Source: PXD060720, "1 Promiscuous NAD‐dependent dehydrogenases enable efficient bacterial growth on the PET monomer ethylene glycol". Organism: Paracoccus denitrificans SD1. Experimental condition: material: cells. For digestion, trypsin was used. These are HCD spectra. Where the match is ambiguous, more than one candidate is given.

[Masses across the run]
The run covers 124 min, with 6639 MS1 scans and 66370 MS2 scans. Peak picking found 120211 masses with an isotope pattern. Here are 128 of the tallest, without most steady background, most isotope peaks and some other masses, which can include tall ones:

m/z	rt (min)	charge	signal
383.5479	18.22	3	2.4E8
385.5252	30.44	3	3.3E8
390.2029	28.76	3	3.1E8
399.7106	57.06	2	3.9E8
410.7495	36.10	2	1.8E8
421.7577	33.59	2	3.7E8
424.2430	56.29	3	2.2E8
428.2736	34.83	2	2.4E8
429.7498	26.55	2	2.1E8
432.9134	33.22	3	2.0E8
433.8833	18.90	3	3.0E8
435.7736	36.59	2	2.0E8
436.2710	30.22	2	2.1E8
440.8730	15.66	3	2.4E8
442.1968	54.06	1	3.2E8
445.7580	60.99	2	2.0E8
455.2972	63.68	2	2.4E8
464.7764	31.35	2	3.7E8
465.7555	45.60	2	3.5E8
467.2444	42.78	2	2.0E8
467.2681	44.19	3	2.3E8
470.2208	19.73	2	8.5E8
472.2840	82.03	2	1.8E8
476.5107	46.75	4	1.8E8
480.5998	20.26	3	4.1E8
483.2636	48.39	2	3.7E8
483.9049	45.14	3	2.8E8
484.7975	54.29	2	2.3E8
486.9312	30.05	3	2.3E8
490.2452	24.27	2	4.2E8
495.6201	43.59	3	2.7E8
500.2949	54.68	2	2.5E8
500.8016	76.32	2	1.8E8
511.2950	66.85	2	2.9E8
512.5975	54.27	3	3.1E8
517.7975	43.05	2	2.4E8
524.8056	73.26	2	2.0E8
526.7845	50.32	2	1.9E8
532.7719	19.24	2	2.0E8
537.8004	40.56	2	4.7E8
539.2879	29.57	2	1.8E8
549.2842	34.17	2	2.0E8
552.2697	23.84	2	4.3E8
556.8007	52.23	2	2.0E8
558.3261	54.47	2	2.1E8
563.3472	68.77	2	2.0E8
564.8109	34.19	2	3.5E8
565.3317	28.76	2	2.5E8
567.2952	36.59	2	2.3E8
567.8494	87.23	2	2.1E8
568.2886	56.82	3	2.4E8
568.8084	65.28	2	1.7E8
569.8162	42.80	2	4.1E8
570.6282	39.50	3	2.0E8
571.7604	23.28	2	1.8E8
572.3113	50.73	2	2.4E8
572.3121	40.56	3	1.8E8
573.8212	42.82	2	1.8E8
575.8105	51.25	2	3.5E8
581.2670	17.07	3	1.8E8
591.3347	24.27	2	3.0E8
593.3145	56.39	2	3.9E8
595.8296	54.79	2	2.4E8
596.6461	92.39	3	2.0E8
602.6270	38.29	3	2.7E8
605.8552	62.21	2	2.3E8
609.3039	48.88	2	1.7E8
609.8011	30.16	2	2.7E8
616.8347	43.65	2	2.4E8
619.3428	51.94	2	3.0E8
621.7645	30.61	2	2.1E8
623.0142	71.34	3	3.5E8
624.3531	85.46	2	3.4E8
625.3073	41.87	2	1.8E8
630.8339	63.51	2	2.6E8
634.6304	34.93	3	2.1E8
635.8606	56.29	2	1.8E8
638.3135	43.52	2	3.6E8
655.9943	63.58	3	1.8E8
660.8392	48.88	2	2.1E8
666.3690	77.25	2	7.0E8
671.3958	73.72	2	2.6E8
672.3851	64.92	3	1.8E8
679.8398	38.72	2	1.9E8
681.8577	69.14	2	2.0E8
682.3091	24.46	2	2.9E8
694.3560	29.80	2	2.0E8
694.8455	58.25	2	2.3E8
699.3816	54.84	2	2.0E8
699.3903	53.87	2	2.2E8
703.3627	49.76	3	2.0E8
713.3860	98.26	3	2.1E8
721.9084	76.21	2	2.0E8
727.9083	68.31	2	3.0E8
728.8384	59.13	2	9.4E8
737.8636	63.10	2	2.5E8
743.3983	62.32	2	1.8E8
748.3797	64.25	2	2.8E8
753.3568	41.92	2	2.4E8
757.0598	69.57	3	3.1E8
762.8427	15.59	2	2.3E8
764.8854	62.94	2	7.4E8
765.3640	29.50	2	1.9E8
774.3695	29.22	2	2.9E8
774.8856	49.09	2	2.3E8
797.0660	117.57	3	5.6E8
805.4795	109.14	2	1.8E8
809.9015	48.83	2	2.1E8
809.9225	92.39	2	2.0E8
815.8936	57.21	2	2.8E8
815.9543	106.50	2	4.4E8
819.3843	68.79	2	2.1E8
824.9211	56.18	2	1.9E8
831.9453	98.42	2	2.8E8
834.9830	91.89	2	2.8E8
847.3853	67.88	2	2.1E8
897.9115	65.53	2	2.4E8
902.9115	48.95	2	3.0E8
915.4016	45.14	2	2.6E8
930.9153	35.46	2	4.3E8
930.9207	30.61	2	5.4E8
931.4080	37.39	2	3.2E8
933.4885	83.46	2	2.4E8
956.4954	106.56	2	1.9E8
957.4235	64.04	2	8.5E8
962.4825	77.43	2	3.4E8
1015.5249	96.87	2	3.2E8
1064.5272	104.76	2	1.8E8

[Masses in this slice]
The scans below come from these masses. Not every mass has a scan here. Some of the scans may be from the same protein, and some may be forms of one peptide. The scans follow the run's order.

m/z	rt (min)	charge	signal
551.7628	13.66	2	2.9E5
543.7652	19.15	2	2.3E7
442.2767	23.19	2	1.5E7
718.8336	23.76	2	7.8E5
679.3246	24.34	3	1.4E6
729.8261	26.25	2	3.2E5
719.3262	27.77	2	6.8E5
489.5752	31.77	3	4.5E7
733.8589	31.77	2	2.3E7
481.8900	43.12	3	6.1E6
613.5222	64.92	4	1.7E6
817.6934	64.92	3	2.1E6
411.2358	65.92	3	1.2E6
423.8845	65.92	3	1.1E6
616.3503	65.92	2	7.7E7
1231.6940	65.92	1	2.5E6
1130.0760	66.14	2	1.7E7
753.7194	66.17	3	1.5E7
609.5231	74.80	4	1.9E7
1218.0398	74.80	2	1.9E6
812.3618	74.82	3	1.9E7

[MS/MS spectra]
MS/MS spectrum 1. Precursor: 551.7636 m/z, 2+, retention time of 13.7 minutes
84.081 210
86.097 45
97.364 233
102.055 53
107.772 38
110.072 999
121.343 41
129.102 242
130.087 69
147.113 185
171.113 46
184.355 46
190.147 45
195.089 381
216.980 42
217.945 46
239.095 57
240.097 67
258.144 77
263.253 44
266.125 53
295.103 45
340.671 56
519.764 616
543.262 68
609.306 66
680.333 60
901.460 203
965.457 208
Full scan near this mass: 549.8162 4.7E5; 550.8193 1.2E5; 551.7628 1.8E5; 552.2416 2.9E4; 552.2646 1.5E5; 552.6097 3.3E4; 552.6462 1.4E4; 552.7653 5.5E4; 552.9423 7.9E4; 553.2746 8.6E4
Fragment ions: 147.113 y1 +K; 965.457 y9; 195.089 b2 +HG; 266.125 b3 +A; 609.306 b6 +TLE; 680.333 b7 +A; 340.671 b7^2; 129.102 y1-H2O; 130.087 y1-NH3; 258.144 y2-H2O; 901.460 y9-CH4SO; 519.764 p-CH4SO^2; 84.081 Imm-K-NH3; 86.097 Imm-L/I; 102.055 Imm-E; 110.072 Imm-H
Candidate sequences:
  HGATLEAM[Oxidation]EK | 99%
Source protein: Acetyl-CoA acetyltransferase (Pden_2026, A1B3M4)

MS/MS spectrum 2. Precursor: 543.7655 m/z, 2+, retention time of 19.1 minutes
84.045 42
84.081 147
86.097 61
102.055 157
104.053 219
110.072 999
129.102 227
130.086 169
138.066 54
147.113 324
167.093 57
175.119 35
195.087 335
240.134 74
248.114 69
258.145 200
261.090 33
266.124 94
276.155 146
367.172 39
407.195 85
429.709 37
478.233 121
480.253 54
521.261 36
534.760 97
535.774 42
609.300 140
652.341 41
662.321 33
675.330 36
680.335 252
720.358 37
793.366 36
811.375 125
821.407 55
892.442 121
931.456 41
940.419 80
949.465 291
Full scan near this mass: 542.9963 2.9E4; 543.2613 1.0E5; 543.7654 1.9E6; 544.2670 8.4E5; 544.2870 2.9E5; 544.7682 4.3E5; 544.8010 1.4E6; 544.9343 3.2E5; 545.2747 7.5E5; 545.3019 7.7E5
Against scan 1, the neutral mass is about 16.00 Da lighter. Recurring here: that scan's b2, b3, b6, b7 and y1. Moved by the same mass: scan 1's y9 to 949.465.
Fragment ions: 147.113 y1 +K; 276.155 y2 +E; 407.195 y3 +M; 478.233 y4 +A; 720.358 y6 +LE; 821.407 y7 +T; 892.442 y8 +A; 949.465 y9 +G; 195.087 b2 +HG; 266.124 b3 +A; 367.172 b4 +T; 480.253 b5 +L; 609.300 b6 +E; 680.335 b7 +A; 811.375 b8 +M; 940.419 b9 +E; 129.102 y1-H2O; 130.086 y1-NH3; 258.145 y2-H2O; 931.456 y9-H2O; 248.114 b3-H2O; 662.321 b7-H2O; 793.366 b8-H2O; 167.093 a2; 652.341 a7; 534.760 p-H2O^2; 261.090 internal ME; 84.045 Imm-E-H2O; 84.081 Imm-K-NH3; 86.097 Imm-L/I; 102.055 Imm-E; 104.053 Imm-M; 110.072 Imm-H
Candidate sequences:
  HGATLEAMEK | 99%
Source protein: Acetyl-CoA acetyltransferase (Pden_2026, A1B3M4)

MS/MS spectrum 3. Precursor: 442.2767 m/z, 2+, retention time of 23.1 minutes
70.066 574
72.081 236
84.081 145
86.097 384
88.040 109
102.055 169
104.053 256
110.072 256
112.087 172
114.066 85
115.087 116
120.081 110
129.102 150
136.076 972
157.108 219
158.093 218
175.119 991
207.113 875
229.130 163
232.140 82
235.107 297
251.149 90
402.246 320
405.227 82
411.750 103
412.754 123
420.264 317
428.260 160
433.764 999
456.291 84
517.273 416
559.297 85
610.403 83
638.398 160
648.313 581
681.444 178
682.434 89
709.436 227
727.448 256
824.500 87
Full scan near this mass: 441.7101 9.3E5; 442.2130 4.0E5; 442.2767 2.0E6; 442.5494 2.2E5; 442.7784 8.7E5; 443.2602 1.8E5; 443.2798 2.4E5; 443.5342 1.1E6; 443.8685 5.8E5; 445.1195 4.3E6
Fragment ions: 175.119 y1 +R; 456.291 y4 +PLA; 727.448 y7 +GLT; 428.260 b4; 638.398 b6 +PL; 709.436 b7 +A; 157.108 y1-H2O; 158.093 y1-NH3; 229.130 y2-NH3; 610.403 a6; 681.444 a7; 433.764 p-NH3^2; 70.066 Imm-P; 86.097 Imm-L/I; 112.087 Imm-R-NH3
Candidate sequences:
  RGLTPLAR | 99%
Source protein: Acetyl-CoA acetyltransferase (Pden_2026, A1B3M4)

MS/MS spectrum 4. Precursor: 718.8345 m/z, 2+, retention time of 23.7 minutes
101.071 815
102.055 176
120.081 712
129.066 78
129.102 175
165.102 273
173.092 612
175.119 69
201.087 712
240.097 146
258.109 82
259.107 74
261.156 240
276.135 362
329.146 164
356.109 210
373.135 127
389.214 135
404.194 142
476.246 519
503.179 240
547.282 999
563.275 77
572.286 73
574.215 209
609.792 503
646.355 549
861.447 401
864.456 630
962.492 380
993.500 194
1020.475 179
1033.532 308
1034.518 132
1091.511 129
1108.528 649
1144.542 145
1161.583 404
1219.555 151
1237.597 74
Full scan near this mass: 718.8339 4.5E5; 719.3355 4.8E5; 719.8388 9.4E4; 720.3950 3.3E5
Fragment ions: 261.156 y2 +NK; 389.214 y3 +Q; 476.246 y4 +S; 547.282 y5 +A; 646.355 y6 +V; 864.456 y8 +FA; 993.500 y9 +E; 1108.528 y10 +D; 201.087 b2 +AE; 329.146 b3 +Q; 129.102 y1-H2O; 1219.555 y11-NH3; 609.792 y11-H2O^2; 173.092 a2; 240.097 internal EQ-H2O; 258.109 internal EQ; 373.135 internal EQD; 101.071 Imm-Q; 102.055 Imm-E; 120.081 Imm-F
Candidate sequences:
  AEQDEFAVASQNK | 99%
Source protein: Acetyl-CoA acetyltransferase (Pden_2026, A1B3M4)
Apparently also in the isolation window: FQQATGQLESTAR (2+), giving 175.119 y1; 276.135 b2; 404.194 b3; 563.275 y5; 861.447 y8; 962.492 y9; 1033.532 y10; 1161.583 y11

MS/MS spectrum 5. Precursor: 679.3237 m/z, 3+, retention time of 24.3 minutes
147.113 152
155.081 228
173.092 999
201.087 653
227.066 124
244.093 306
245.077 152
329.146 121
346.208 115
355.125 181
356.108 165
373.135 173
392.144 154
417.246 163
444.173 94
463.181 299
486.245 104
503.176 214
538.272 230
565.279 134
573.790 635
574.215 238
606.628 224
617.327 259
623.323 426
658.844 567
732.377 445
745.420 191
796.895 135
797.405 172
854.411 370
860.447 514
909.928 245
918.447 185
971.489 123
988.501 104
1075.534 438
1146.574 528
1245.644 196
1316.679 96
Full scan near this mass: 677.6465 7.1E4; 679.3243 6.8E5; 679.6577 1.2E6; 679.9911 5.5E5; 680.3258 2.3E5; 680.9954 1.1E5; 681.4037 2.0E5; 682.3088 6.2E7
Compared with scan 4, the neutral mass is about 599.29 Da heavier. Shared peaks include that scan's b2 and b3. Moved by the same mass: scan 4's y2 to 860.447 (y8 here), y3 to 988.501 (y9 here), y4 to 1075.534 (y10 here), y5 to 1146.574 (y11 here), y6 to 1245.644 (y12 here).
Fragment ions: 147.113 y1 +K; 346.208 y3 +AQ; 417.246 y4 +A; 617.327 y6 +AE; 745.420 y7 +K; 860.447 y8 +N[Deamidated]; 988.501 y9 +Q; 1075.534 y10 +S; 538.272 y10^2; 1146.574 y11 +A; 573.790 y11^2; 1245.644 y12 +V; 623.323 y12^2; 1316.679 y13 +A; 658.844 y13^2; 732.377 y14^2 +F; 796.895 y15^2 +E; 854.411 y16^2 +D; 918.447 y17^2 +Q; 201.087 b2 +AE; 329.146 b3 +Q; 444.173 b4 +D; 486.245 y9-NH3^2; 565.279 y11-NH3^2; 909.928 y17-NH3^2; 173.092 a2; 227.066 internal DE-H2O; 244.093 internal QD; 245.077 internal DE; 355.125 internal EQD-H2O; 373.135 internal EQD; 392.144 internal DEF; 463.181 internal DEFA
Candidate sequences:
  AEQDEFAVASQN[Deamidated]KAEAAQK | 99%
Source protein: Acetyl-CoA acetyltransferase (Pden_2026, A1B3M4)

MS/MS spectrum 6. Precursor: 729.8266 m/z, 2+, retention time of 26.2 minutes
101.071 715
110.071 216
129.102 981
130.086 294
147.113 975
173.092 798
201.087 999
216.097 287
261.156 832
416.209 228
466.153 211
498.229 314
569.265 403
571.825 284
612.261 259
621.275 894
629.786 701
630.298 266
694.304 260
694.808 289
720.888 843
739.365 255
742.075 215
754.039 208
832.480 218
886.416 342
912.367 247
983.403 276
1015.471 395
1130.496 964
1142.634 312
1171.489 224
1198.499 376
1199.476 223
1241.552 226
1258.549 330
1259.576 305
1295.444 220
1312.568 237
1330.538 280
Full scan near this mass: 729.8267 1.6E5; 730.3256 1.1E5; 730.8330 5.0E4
Relative to scan 4, this peptide measures about 21.98 Da heavier. Recurring here: scan 4's b2 and y2. Shifted by that mass: that scan's y10 to 1130.496.
Fragment ions: 147.113 y1 +K; 261.156 y2 +N; 1130.496 y10; 1258.549 y11 +Q; 629.786 y11^2; 694.304 y12^2 +E; 201.087 b2 +AE; 466.153 b4 +QD[Cation:Na]; 912.367 b8; 983.403 b9 +A; 1198.499 b11 +SQ; 129.102 y1-H2O; 130.086 y1-NH3; 1241.552 y11-NH3; 621.275 y11-NH3^2; 173.092 a2; 216.097 internal SQ; 101.071 Imm-Q; 694.808 y12^2 M+1
Candidate sequences:
  AEQDEFAVASQNK with a sodium ion in place of a proton (+21.982 Da) (unlocalised) | 90%
Source protein: Acetyl-CoA acetyltransferase (Pden_2026, A1B3M4)

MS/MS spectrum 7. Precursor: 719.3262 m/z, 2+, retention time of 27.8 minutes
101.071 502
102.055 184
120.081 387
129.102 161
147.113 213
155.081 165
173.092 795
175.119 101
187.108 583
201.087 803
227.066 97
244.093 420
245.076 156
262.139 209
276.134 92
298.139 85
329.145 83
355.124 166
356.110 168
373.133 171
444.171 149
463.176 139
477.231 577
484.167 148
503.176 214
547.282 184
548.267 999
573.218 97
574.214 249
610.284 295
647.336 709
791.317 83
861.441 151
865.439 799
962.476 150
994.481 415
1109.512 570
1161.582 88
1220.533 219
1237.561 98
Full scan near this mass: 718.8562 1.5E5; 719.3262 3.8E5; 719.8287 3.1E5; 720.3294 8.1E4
Relative to scan 4, the neutral mass is about 0.98 Da heavier. The peaks in common include that scan's b2 and b3. Moved by the same mass: that scan's y2 to 262.139, y4 to 477.231, y5 to 548.267, y6 to 647.336, y8 to 865.439.
Fragment ions: 147.113 y1 +K; 262.139 y2 +N[Deamidated]; 477.231 y4 +SQ; 548.267 y5 +A; 647.336 y6 +V; 865.439 y8 +FA; 994.481 y9 +E; 1109.512 y10 +D; 1237.561 y11 +Q; 201.087 b2 +AE; 329.145 b3 +Q; 444.171 b4 +D; 573.218 b5 +E; 791.317 b7 +FA; 129.102 y1-H2O; 1220.533 y11-NH3; 610.284 y11-H2O^2; 173.092 a2; 227.066 internal DE-H2O; 244.093 internal QD; 245.076 internal DE; 355.124 internal EQD-H2O; 373.133 internal EQD; 101.071 Imm-Q; 102.055 Imm-E; 120.081 Imm-F
Candidate sequences:
  AEQDEFAVASQN[Deamidated]K | 99%
Source protein: Acetyl-CoA acetyltransferase (Pden_2026, A1B3M4)

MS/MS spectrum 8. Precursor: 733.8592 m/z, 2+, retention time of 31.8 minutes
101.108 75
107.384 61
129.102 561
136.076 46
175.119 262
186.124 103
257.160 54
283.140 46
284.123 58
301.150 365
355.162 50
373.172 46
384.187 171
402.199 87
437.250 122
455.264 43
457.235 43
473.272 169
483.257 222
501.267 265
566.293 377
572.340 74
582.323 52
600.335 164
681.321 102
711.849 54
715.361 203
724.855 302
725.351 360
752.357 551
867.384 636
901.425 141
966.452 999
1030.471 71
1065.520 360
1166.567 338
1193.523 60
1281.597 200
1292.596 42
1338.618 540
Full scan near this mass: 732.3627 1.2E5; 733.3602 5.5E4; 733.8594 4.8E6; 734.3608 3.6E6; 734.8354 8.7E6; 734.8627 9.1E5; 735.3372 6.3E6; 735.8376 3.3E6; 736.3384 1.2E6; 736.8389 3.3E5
Fragment ions: 175.119 y1 +R; 437.250 y3 +YV; 566.293 y4 +E; 681.321 y5 +D; 752.357 y6 +A; 867.384 y7 +D; 966.452 y8 +V; 1065.520 y9 +V; 1166.567 y10 +T; 1281.597 y11 +D; 1338.618 y12 +G; 186.124 b2 +KG; 301.150 b3 +D; 402.199 b4 +T; 501.267 b5 +V; 600.335 b6 +V; 715.361 b7 +D; 901.425 b9 +AD; 1030.471 b10 +E; 1193.523 b11 +Y; 1292.596 b12 +V; 257.160 y2-NH3; 283.140 b3-H2O; 284.123 b3-NH3; 384.187 b4-H2O; 483.257 b5-H2O; 582.323 b6-H2O; 101.108 a1; 473.272 a5; 572.340 a6; 724.855 p-H2O^2; 725.351 p-NH3^2; 373.172 internal GDTV; 136.076 Imm-Y
Candidate sequences:
  KGDTVVDADEYVR | 99%
Source protein: Acetyl-CoA acetyltransferase (Pden_2026, A1B3M4)

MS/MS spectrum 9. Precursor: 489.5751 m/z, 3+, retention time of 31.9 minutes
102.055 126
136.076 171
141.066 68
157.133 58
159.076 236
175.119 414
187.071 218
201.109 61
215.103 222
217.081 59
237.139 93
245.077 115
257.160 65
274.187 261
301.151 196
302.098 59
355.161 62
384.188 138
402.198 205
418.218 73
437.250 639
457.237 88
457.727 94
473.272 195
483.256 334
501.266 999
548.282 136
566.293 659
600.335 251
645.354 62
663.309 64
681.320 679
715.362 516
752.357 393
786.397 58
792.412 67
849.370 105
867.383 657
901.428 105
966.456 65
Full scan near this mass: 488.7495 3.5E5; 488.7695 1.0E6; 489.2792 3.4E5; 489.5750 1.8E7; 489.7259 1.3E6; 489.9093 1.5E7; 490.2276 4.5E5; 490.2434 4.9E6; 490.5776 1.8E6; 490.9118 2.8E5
The same neutral mass as scan 8, in a different charge state and at about the same time. Recurring here: that scan's b9, y1, y3, y4, y5, y6, y7 and y8.
Fragment ions: 175.119 y1 +R; 274.187 y2 +V; 437.250 y3 +Y; 566.293 y4 +E; 681.320 y5 +D; 752.357 y6 +A; 867.383 y7 +D; 966.456 y8 +V; 301.151 b3 +KGD; 402.198 b4 +T; 501.266 b5 +V; 600.335 b6 +V; 715.362 b7 +D; 786.397 b8 +A; 901.428 b9 +D; 257.160 y2-NH3; 548.282 y4-H2O; 663.309 y5-H2O; 849.370 y7-H2O; 384.188 b4-H2O; 483.256 b5-H2O; 473.272 a5; 159.076 internal DA-CO; 187.071 internal DA; 215.103 internal VD; 217.081 internal DT; 245.077 internal DE; 302.098 internal DAD; 102.055 Imm-E; 136.076 Imm-Y
Candidate sequences:
  KGDTVVDADEYVR | 99%
Source protein: Acetyl-CoA acetyltransferase (Pden_2026, A1B3M4)

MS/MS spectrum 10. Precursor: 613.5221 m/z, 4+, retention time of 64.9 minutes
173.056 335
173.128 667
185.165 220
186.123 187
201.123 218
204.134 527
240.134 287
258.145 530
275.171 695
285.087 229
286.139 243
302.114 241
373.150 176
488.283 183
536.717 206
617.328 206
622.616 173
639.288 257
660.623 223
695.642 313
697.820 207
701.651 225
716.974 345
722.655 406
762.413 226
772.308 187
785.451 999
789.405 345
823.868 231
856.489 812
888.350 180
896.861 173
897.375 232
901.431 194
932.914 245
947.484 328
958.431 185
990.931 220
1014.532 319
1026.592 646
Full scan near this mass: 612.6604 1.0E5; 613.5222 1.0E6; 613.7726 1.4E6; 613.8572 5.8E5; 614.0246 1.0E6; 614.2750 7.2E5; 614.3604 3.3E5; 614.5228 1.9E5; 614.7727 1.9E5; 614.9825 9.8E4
Fragment ions: 204.134 y2 +GK; 275.171 y3 +A; 488.283 y5 +NV; 617.328 y6 +E; 789.405 y8 +TA; 947.484 y10 +GT; 697.820 y13^2 +YHM[Oxidation]; 823.868 y15^2 +HD; 932.914 y17^2 +AF; 660.623 y18^3 +D; 722.655 y19^3 +W; 173.056 b2 +DG; 286.139 b3 +L; 186.123 y2-H2O; 772.308 b13-H2O^2; 258.145 a3; 373.150 internal WDA
Candidate sequences:
  DGLWDAFHDYHM[Oxidation]GTTAENVAGK | 99%
Source protein: Acetyl-CoA acetyltransferase (Pden_2026, A1B3M4)

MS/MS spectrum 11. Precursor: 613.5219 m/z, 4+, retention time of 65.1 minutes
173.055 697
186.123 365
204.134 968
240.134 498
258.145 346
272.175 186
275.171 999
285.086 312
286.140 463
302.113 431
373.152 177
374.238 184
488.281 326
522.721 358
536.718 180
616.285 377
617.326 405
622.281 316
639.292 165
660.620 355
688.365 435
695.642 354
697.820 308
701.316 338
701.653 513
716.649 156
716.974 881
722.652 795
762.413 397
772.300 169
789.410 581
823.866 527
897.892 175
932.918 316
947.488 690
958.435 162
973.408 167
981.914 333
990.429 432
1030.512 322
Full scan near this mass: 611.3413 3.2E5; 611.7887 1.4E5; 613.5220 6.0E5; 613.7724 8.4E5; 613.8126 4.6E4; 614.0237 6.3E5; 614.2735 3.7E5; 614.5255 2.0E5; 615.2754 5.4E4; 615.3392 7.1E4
The same precursor as scan 10 and at about the same time. Recurring here: scan 10's y6, y8, y10, y13^2, y15^2, y17^2, y18^3 and y19^3.
Fragment ions: 204.134 y2 +GK; 275.171 y3 +A; 374.238 y4 +V; 488.281 y5 +N; 617.326 y6 +E; 688.365 y7 +A; 789.410 y8 +T; 947.488 y10 +GT; 616.285 y12^2 +HM[Oxidation]; 697.820 y13^2 +Y; 823.866 y15^2 +HD; 932.918 y17^2 +AF; 622.281 y17^3; 990.429 y18^2 +D; 660.620 y18^3; 722.652 y19^3 +W; 173.055 b2 +DG; 286.140 b3 +L; 186.123 y2-H2O; 1030.512 y11-CH4SO; 958.435 y18-CH4SO^2; 981.914 y18-NH3^2; 772.300 b13-H2O^2; 258.145 a3; 302.113 internal WD; 373.152 internal WDA
Candidate sequences:
  DGLWDAFHDYHM[Oxidation]GTTAENVAGK | 99%
Source protein: Acetyl-CoA acetyltransferase (Pden_2026, A1B3M4)

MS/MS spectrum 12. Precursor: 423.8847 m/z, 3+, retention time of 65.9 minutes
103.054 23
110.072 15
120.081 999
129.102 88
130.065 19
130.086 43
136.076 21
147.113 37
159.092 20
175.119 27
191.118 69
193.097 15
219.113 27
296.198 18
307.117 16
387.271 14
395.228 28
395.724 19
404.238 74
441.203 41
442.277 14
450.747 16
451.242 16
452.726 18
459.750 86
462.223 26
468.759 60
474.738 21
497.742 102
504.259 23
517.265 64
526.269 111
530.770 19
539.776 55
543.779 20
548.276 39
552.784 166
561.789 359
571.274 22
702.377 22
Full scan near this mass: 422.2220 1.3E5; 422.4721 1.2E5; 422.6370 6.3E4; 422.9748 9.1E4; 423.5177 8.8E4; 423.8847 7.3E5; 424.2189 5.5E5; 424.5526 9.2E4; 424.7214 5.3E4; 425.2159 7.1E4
Fragment ions: none made
Candidate sequences: no peptide assigned

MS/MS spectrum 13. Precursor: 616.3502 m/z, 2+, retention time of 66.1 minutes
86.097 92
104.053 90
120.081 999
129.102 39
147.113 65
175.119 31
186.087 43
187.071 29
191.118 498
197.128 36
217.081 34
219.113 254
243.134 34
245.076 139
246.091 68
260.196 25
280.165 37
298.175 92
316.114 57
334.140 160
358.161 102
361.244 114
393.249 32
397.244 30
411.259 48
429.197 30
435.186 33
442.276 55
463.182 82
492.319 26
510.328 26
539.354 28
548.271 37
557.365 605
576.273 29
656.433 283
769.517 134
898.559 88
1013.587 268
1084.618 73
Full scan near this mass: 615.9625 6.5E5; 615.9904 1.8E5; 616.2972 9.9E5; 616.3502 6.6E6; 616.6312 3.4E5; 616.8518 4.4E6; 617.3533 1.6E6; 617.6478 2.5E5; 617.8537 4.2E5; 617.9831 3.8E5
Fragment ions: 147.113 y1 +K; 260.196 y2 +I; 361.244 y3 +T; 557.365 y5 +PV; 656.433 y6 +V; 769.517 y7 +I; 898.559 y8 +E; 1013.587 y9 +D; 1084.618 y10 +A; 219.113 b2 +FA; 334.140 b3 +D; 463.182 b4 +E; 129.102 y1-H2O; 539.354 y5-H2O; 191.118 a2; 435.186 a4; 187.071 internal AD; 197.128 internal VP; 217.081 internal DE-CO; 243.134 internal EI; 245.076 internal DE; 280.165 internal PVT-H2O; 298.175 internal PVT; 316.114 internal ADE; 358.161 internal DEI; 397.244 internal VPVT; 411.259 internal PVTI; 429.197 internal ADEI; 86.097 Imm-L/I; 120.081 Imm-F
Candidate sequences:
  FADEIVPVTIK | 99%
Source protein: Acetyl-CoA acetyltransferase (Pden_2026, A1B3M4)

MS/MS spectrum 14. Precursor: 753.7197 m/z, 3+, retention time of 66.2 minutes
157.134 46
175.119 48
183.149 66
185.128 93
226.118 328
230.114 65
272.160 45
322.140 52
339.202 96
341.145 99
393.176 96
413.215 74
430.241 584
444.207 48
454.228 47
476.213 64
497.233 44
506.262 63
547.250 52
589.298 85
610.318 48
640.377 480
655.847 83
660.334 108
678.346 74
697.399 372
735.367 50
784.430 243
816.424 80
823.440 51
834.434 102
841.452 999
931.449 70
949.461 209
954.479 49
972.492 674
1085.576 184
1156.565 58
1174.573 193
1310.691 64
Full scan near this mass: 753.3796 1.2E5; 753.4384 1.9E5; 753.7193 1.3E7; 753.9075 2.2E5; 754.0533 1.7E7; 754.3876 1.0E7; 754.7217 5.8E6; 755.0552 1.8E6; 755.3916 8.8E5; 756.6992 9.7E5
Fragment ions: 175.119 y1 +R; 430.241 y4 +PAS; 640.377 y6 +PI; 697.399 y7 +G; 784.430 y8 +S; 841.452 y9 +G; 972.492 y10 +M; 1085.576 y11 +I; 1310.691 y13 +PQ; 655.847 y13^2; 185.128 b2 +IA; 272.160 b3 +S; 506.262 b5 +YA; 678.346 b7 +TA; 735.367 b8 +G; 834.434 b9 +V; 949.461 b10 +D; 1174.573 b12 +PQ; 413.215 y4-NH3; 823.440 y9-H2O; 954.479 y10-H2O; 589.298 b6-H2O; 660.334 b7-H2O; 816.424 b9-H2O; 931.449 b10-H2O; 1156.565 b12-H2O; 157.134 a2; 226.118 internal PQ; 230.114 internal TAG; 322.140 internal ASY; 339.202 internal PQI; 341.145 internal DPQ; 393.176 internal ASYA; 454.228 internal DPQI
Candidate sequences:
  IASYATAGVDPQIMGSGPIPASR | 99%
Source protein: Acetyl-CoA acetyltransferase (Pden_2026, A1B3M4)

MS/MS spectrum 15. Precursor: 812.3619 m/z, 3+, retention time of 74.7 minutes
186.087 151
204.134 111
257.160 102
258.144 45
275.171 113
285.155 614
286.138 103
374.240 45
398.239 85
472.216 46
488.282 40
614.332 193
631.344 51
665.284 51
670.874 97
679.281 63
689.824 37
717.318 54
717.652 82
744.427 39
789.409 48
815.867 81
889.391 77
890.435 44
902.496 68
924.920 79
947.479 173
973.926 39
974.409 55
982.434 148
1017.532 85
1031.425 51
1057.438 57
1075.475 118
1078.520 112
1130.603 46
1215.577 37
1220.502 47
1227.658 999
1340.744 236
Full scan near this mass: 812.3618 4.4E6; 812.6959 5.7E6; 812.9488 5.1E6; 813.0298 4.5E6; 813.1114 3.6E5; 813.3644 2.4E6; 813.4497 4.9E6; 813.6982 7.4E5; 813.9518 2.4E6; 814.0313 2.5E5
Compared with scan 11, the neutral mass is about 15.99 Da lighter. The peaks in common include scan 11's b3, y2, y3, y4, y5, y8 and y10. Moved by the same mass, divided by the ion's charge: that scan's y13^2 to 689.824, y15^2 to 815.867, y17^2 to 924.920, y18^2 to 982.434, y19^3 to 717.318.
Fragment ions: 204.134 y2 +GK; 275.171 y3 +A; 374.240 y4 +V; 488.282 y5 +N; 789.409 y8 +TAE; 947.479 y10 +GT; 1078.520 y11 +M; 1215.577 y12 +H; 689.824 y13^2 +Y; 815.867 y15^2 +HD; 924.920 y17^2 +AF; 982.434 y18^2 +D; 1075.475 y19^2 +W; 717.318 y19^3; 286.138 b3 +DGL; 472.216 b4 +W; 1057.438 b9; 1220.502 b10 +Y; 679.281 b11^2 +H; 974.409 b17^2; 1031.425 b18^2 +N; 257.160 y3-H2O; 973.926 y18-NH3^2; 258.144 a3; 717.652 y19^3 M+1
Candidate sequences:
  DGLWDAFHDYHMGTTAENVAGK | 99%
Source protein: Acetyl-CoA acetyltransferase (Pden_2026, A1B3M4)
Apparently also in the isolation window: NAVLPLDSAIQENLK (2+), giving 186.087 b2; 285.155 b3; 398.239 b4; 631.344 y5; 744.427 y6; 902.496 y8; 1130.603 y10; 1227.658 y11; 1340.744 y12

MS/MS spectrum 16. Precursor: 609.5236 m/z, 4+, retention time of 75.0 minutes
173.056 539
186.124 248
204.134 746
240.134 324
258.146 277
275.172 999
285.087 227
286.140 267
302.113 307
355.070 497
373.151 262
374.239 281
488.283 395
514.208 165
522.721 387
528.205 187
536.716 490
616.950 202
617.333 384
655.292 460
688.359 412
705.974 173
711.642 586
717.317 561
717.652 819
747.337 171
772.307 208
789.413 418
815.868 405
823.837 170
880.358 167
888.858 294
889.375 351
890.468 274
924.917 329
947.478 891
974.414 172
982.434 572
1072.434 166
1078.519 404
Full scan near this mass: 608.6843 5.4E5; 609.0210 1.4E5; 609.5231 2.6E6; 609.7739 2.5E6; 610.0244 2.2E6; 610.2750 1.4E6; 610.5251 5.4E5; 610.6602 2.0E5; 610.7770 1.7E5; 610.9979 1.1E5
Same neutral mass as scan 15, in a different charge state and at about the same time. The peaks in common include scan 15's y5, y8, y10, y11, y15^2, y17^2, y18^2 and y19^3.
Fragment ions: 204.134 y2 +GK; 275.172 y3 +A; 374.239 y4 +V; 488.283 y5 +N; 688.359 y7 +AE; 789.413 y8 +T; 947.478 y10 +GT; 1078.519 y11 +M; 747.337 y14^2 +DYH; 815.868 y15^2 +H; 924.917 y17^2 +AF; 616.950 y17^3; 982.434 y18^2 +D; 655.292 y18^3; 717.317 y19^3 +W; 173.056 b2 +DG; 286.140 b3 +L; 823.837 b14^2; 186.124 y2-H2O; 1072.434 b19-NH3^2; 258.146 a3; 302.113 internal WD; 373.151 internal WDA; 717.652 y19^3 M+1
Candidate sequences:
  DGLWDAFHDYHMGTTAENVAGK | 99%
Source protein: Acetyl-CoA acetyltransferase (Pden_2026, A1B3M4)

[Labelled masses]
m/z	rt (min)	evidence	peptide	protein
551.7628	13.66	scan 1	HGATLEAM[Oxidation]EK	Acetyl-CoA acetyltransferase (A1B3M4)
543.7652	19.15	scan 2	HGATLEAMEK	Acetyl-CoA acetyltransferase (A1B3M4)
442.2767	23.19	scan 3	RGLTPLAR	Acetyl-CoA acetyltransferase (A1B3M4)
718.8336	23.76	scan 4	AEQDEFAVASQNK	Acetyl-CoA acetyltransferase (A1B3M4)
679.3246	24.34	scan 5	AEQDEFAVASQN[Deamidated]KAEAAQK	Acetyl-CoA acetyltransferase (A1B3M4)
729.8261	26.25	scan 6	AEQDEFAVASQNK + a sodium ion in place of a proton (+21.982 Da) (site open)	Acetyl-CoA acetyltransferase (A1B3M4)
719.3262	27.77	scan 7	AEQDEFAVASQN[Deamidated]K	Acetyl-CoA acetyltransferase (A1B3M4)
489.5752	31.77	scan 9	KGDTVVDADEYVR	Acetyl-CoA acetyltransferase (A1B3M4)
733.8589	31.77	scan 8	KGDTVVDADEYVR	Acetyl-CoA acetyltransferase (A1B3M4)
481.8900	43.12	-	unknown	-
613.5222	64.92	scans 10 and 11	DGLWDAFHDYHM[Oxidation]GTTAENVAGK	Acetyl-CoA acetyltransferase (A1B3M4)
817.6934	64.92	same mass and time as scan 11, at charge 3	DGLWDAFHDYHM[Oxidation]GTTAENVAGK	Acetyl-CoA acetyltransferase (A1B3M4)
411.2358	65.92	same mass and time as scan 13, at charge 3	FADEIVPVTIK	Acetyl-CoA acetyltransferase (A1B3M4)
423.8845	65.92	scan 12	unknown	-
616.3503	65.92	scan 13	FADEIVPVTIK	Acetyl-CoA acetyltransferase (A1B3M4)
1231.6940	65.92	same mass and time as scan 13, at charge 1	FADEIVPVTIK	Acetyl-CoA acetyltransferase (A1B3M4)
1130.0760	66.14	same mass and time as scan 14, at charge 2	IASYATAGVDPQIMGSGPIPASR	Acetyl-CoA acetyltransferase (A1B3M4)
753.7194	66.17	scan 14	IASYATAGVDPQIMGSGPIPASR	Acetyl-CoA acetyltransferase (A1B3M4)
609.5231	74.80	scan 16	DGLWDAFHDYHMGTTAENVAGK	Acetyl-CoA acetyltransferase (A1B3M4)
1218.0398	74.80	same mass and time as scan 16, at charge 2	DGLWDAFHDYHMGTTAENVAGK	Acetyl-CoA acetyltransferase (A1B3M4)
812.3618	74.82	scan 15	DGLWDAFHDYHMGTTAENVAGK	Acetyl-CoA acetyltransferase (A1B3M4)

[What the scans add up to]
- Scans 1, 2, 3, 4, 5, 6, 7, 8, 9, 10, 11, 13, 14, 15 and 16: 8 peptides of Acetyl-CoA acetyltransferase (Pden_2026, A1B3M4). These scans cover residues 145-166, 172-190, 194-204, 207-229 and 266-296 of its 391 residues.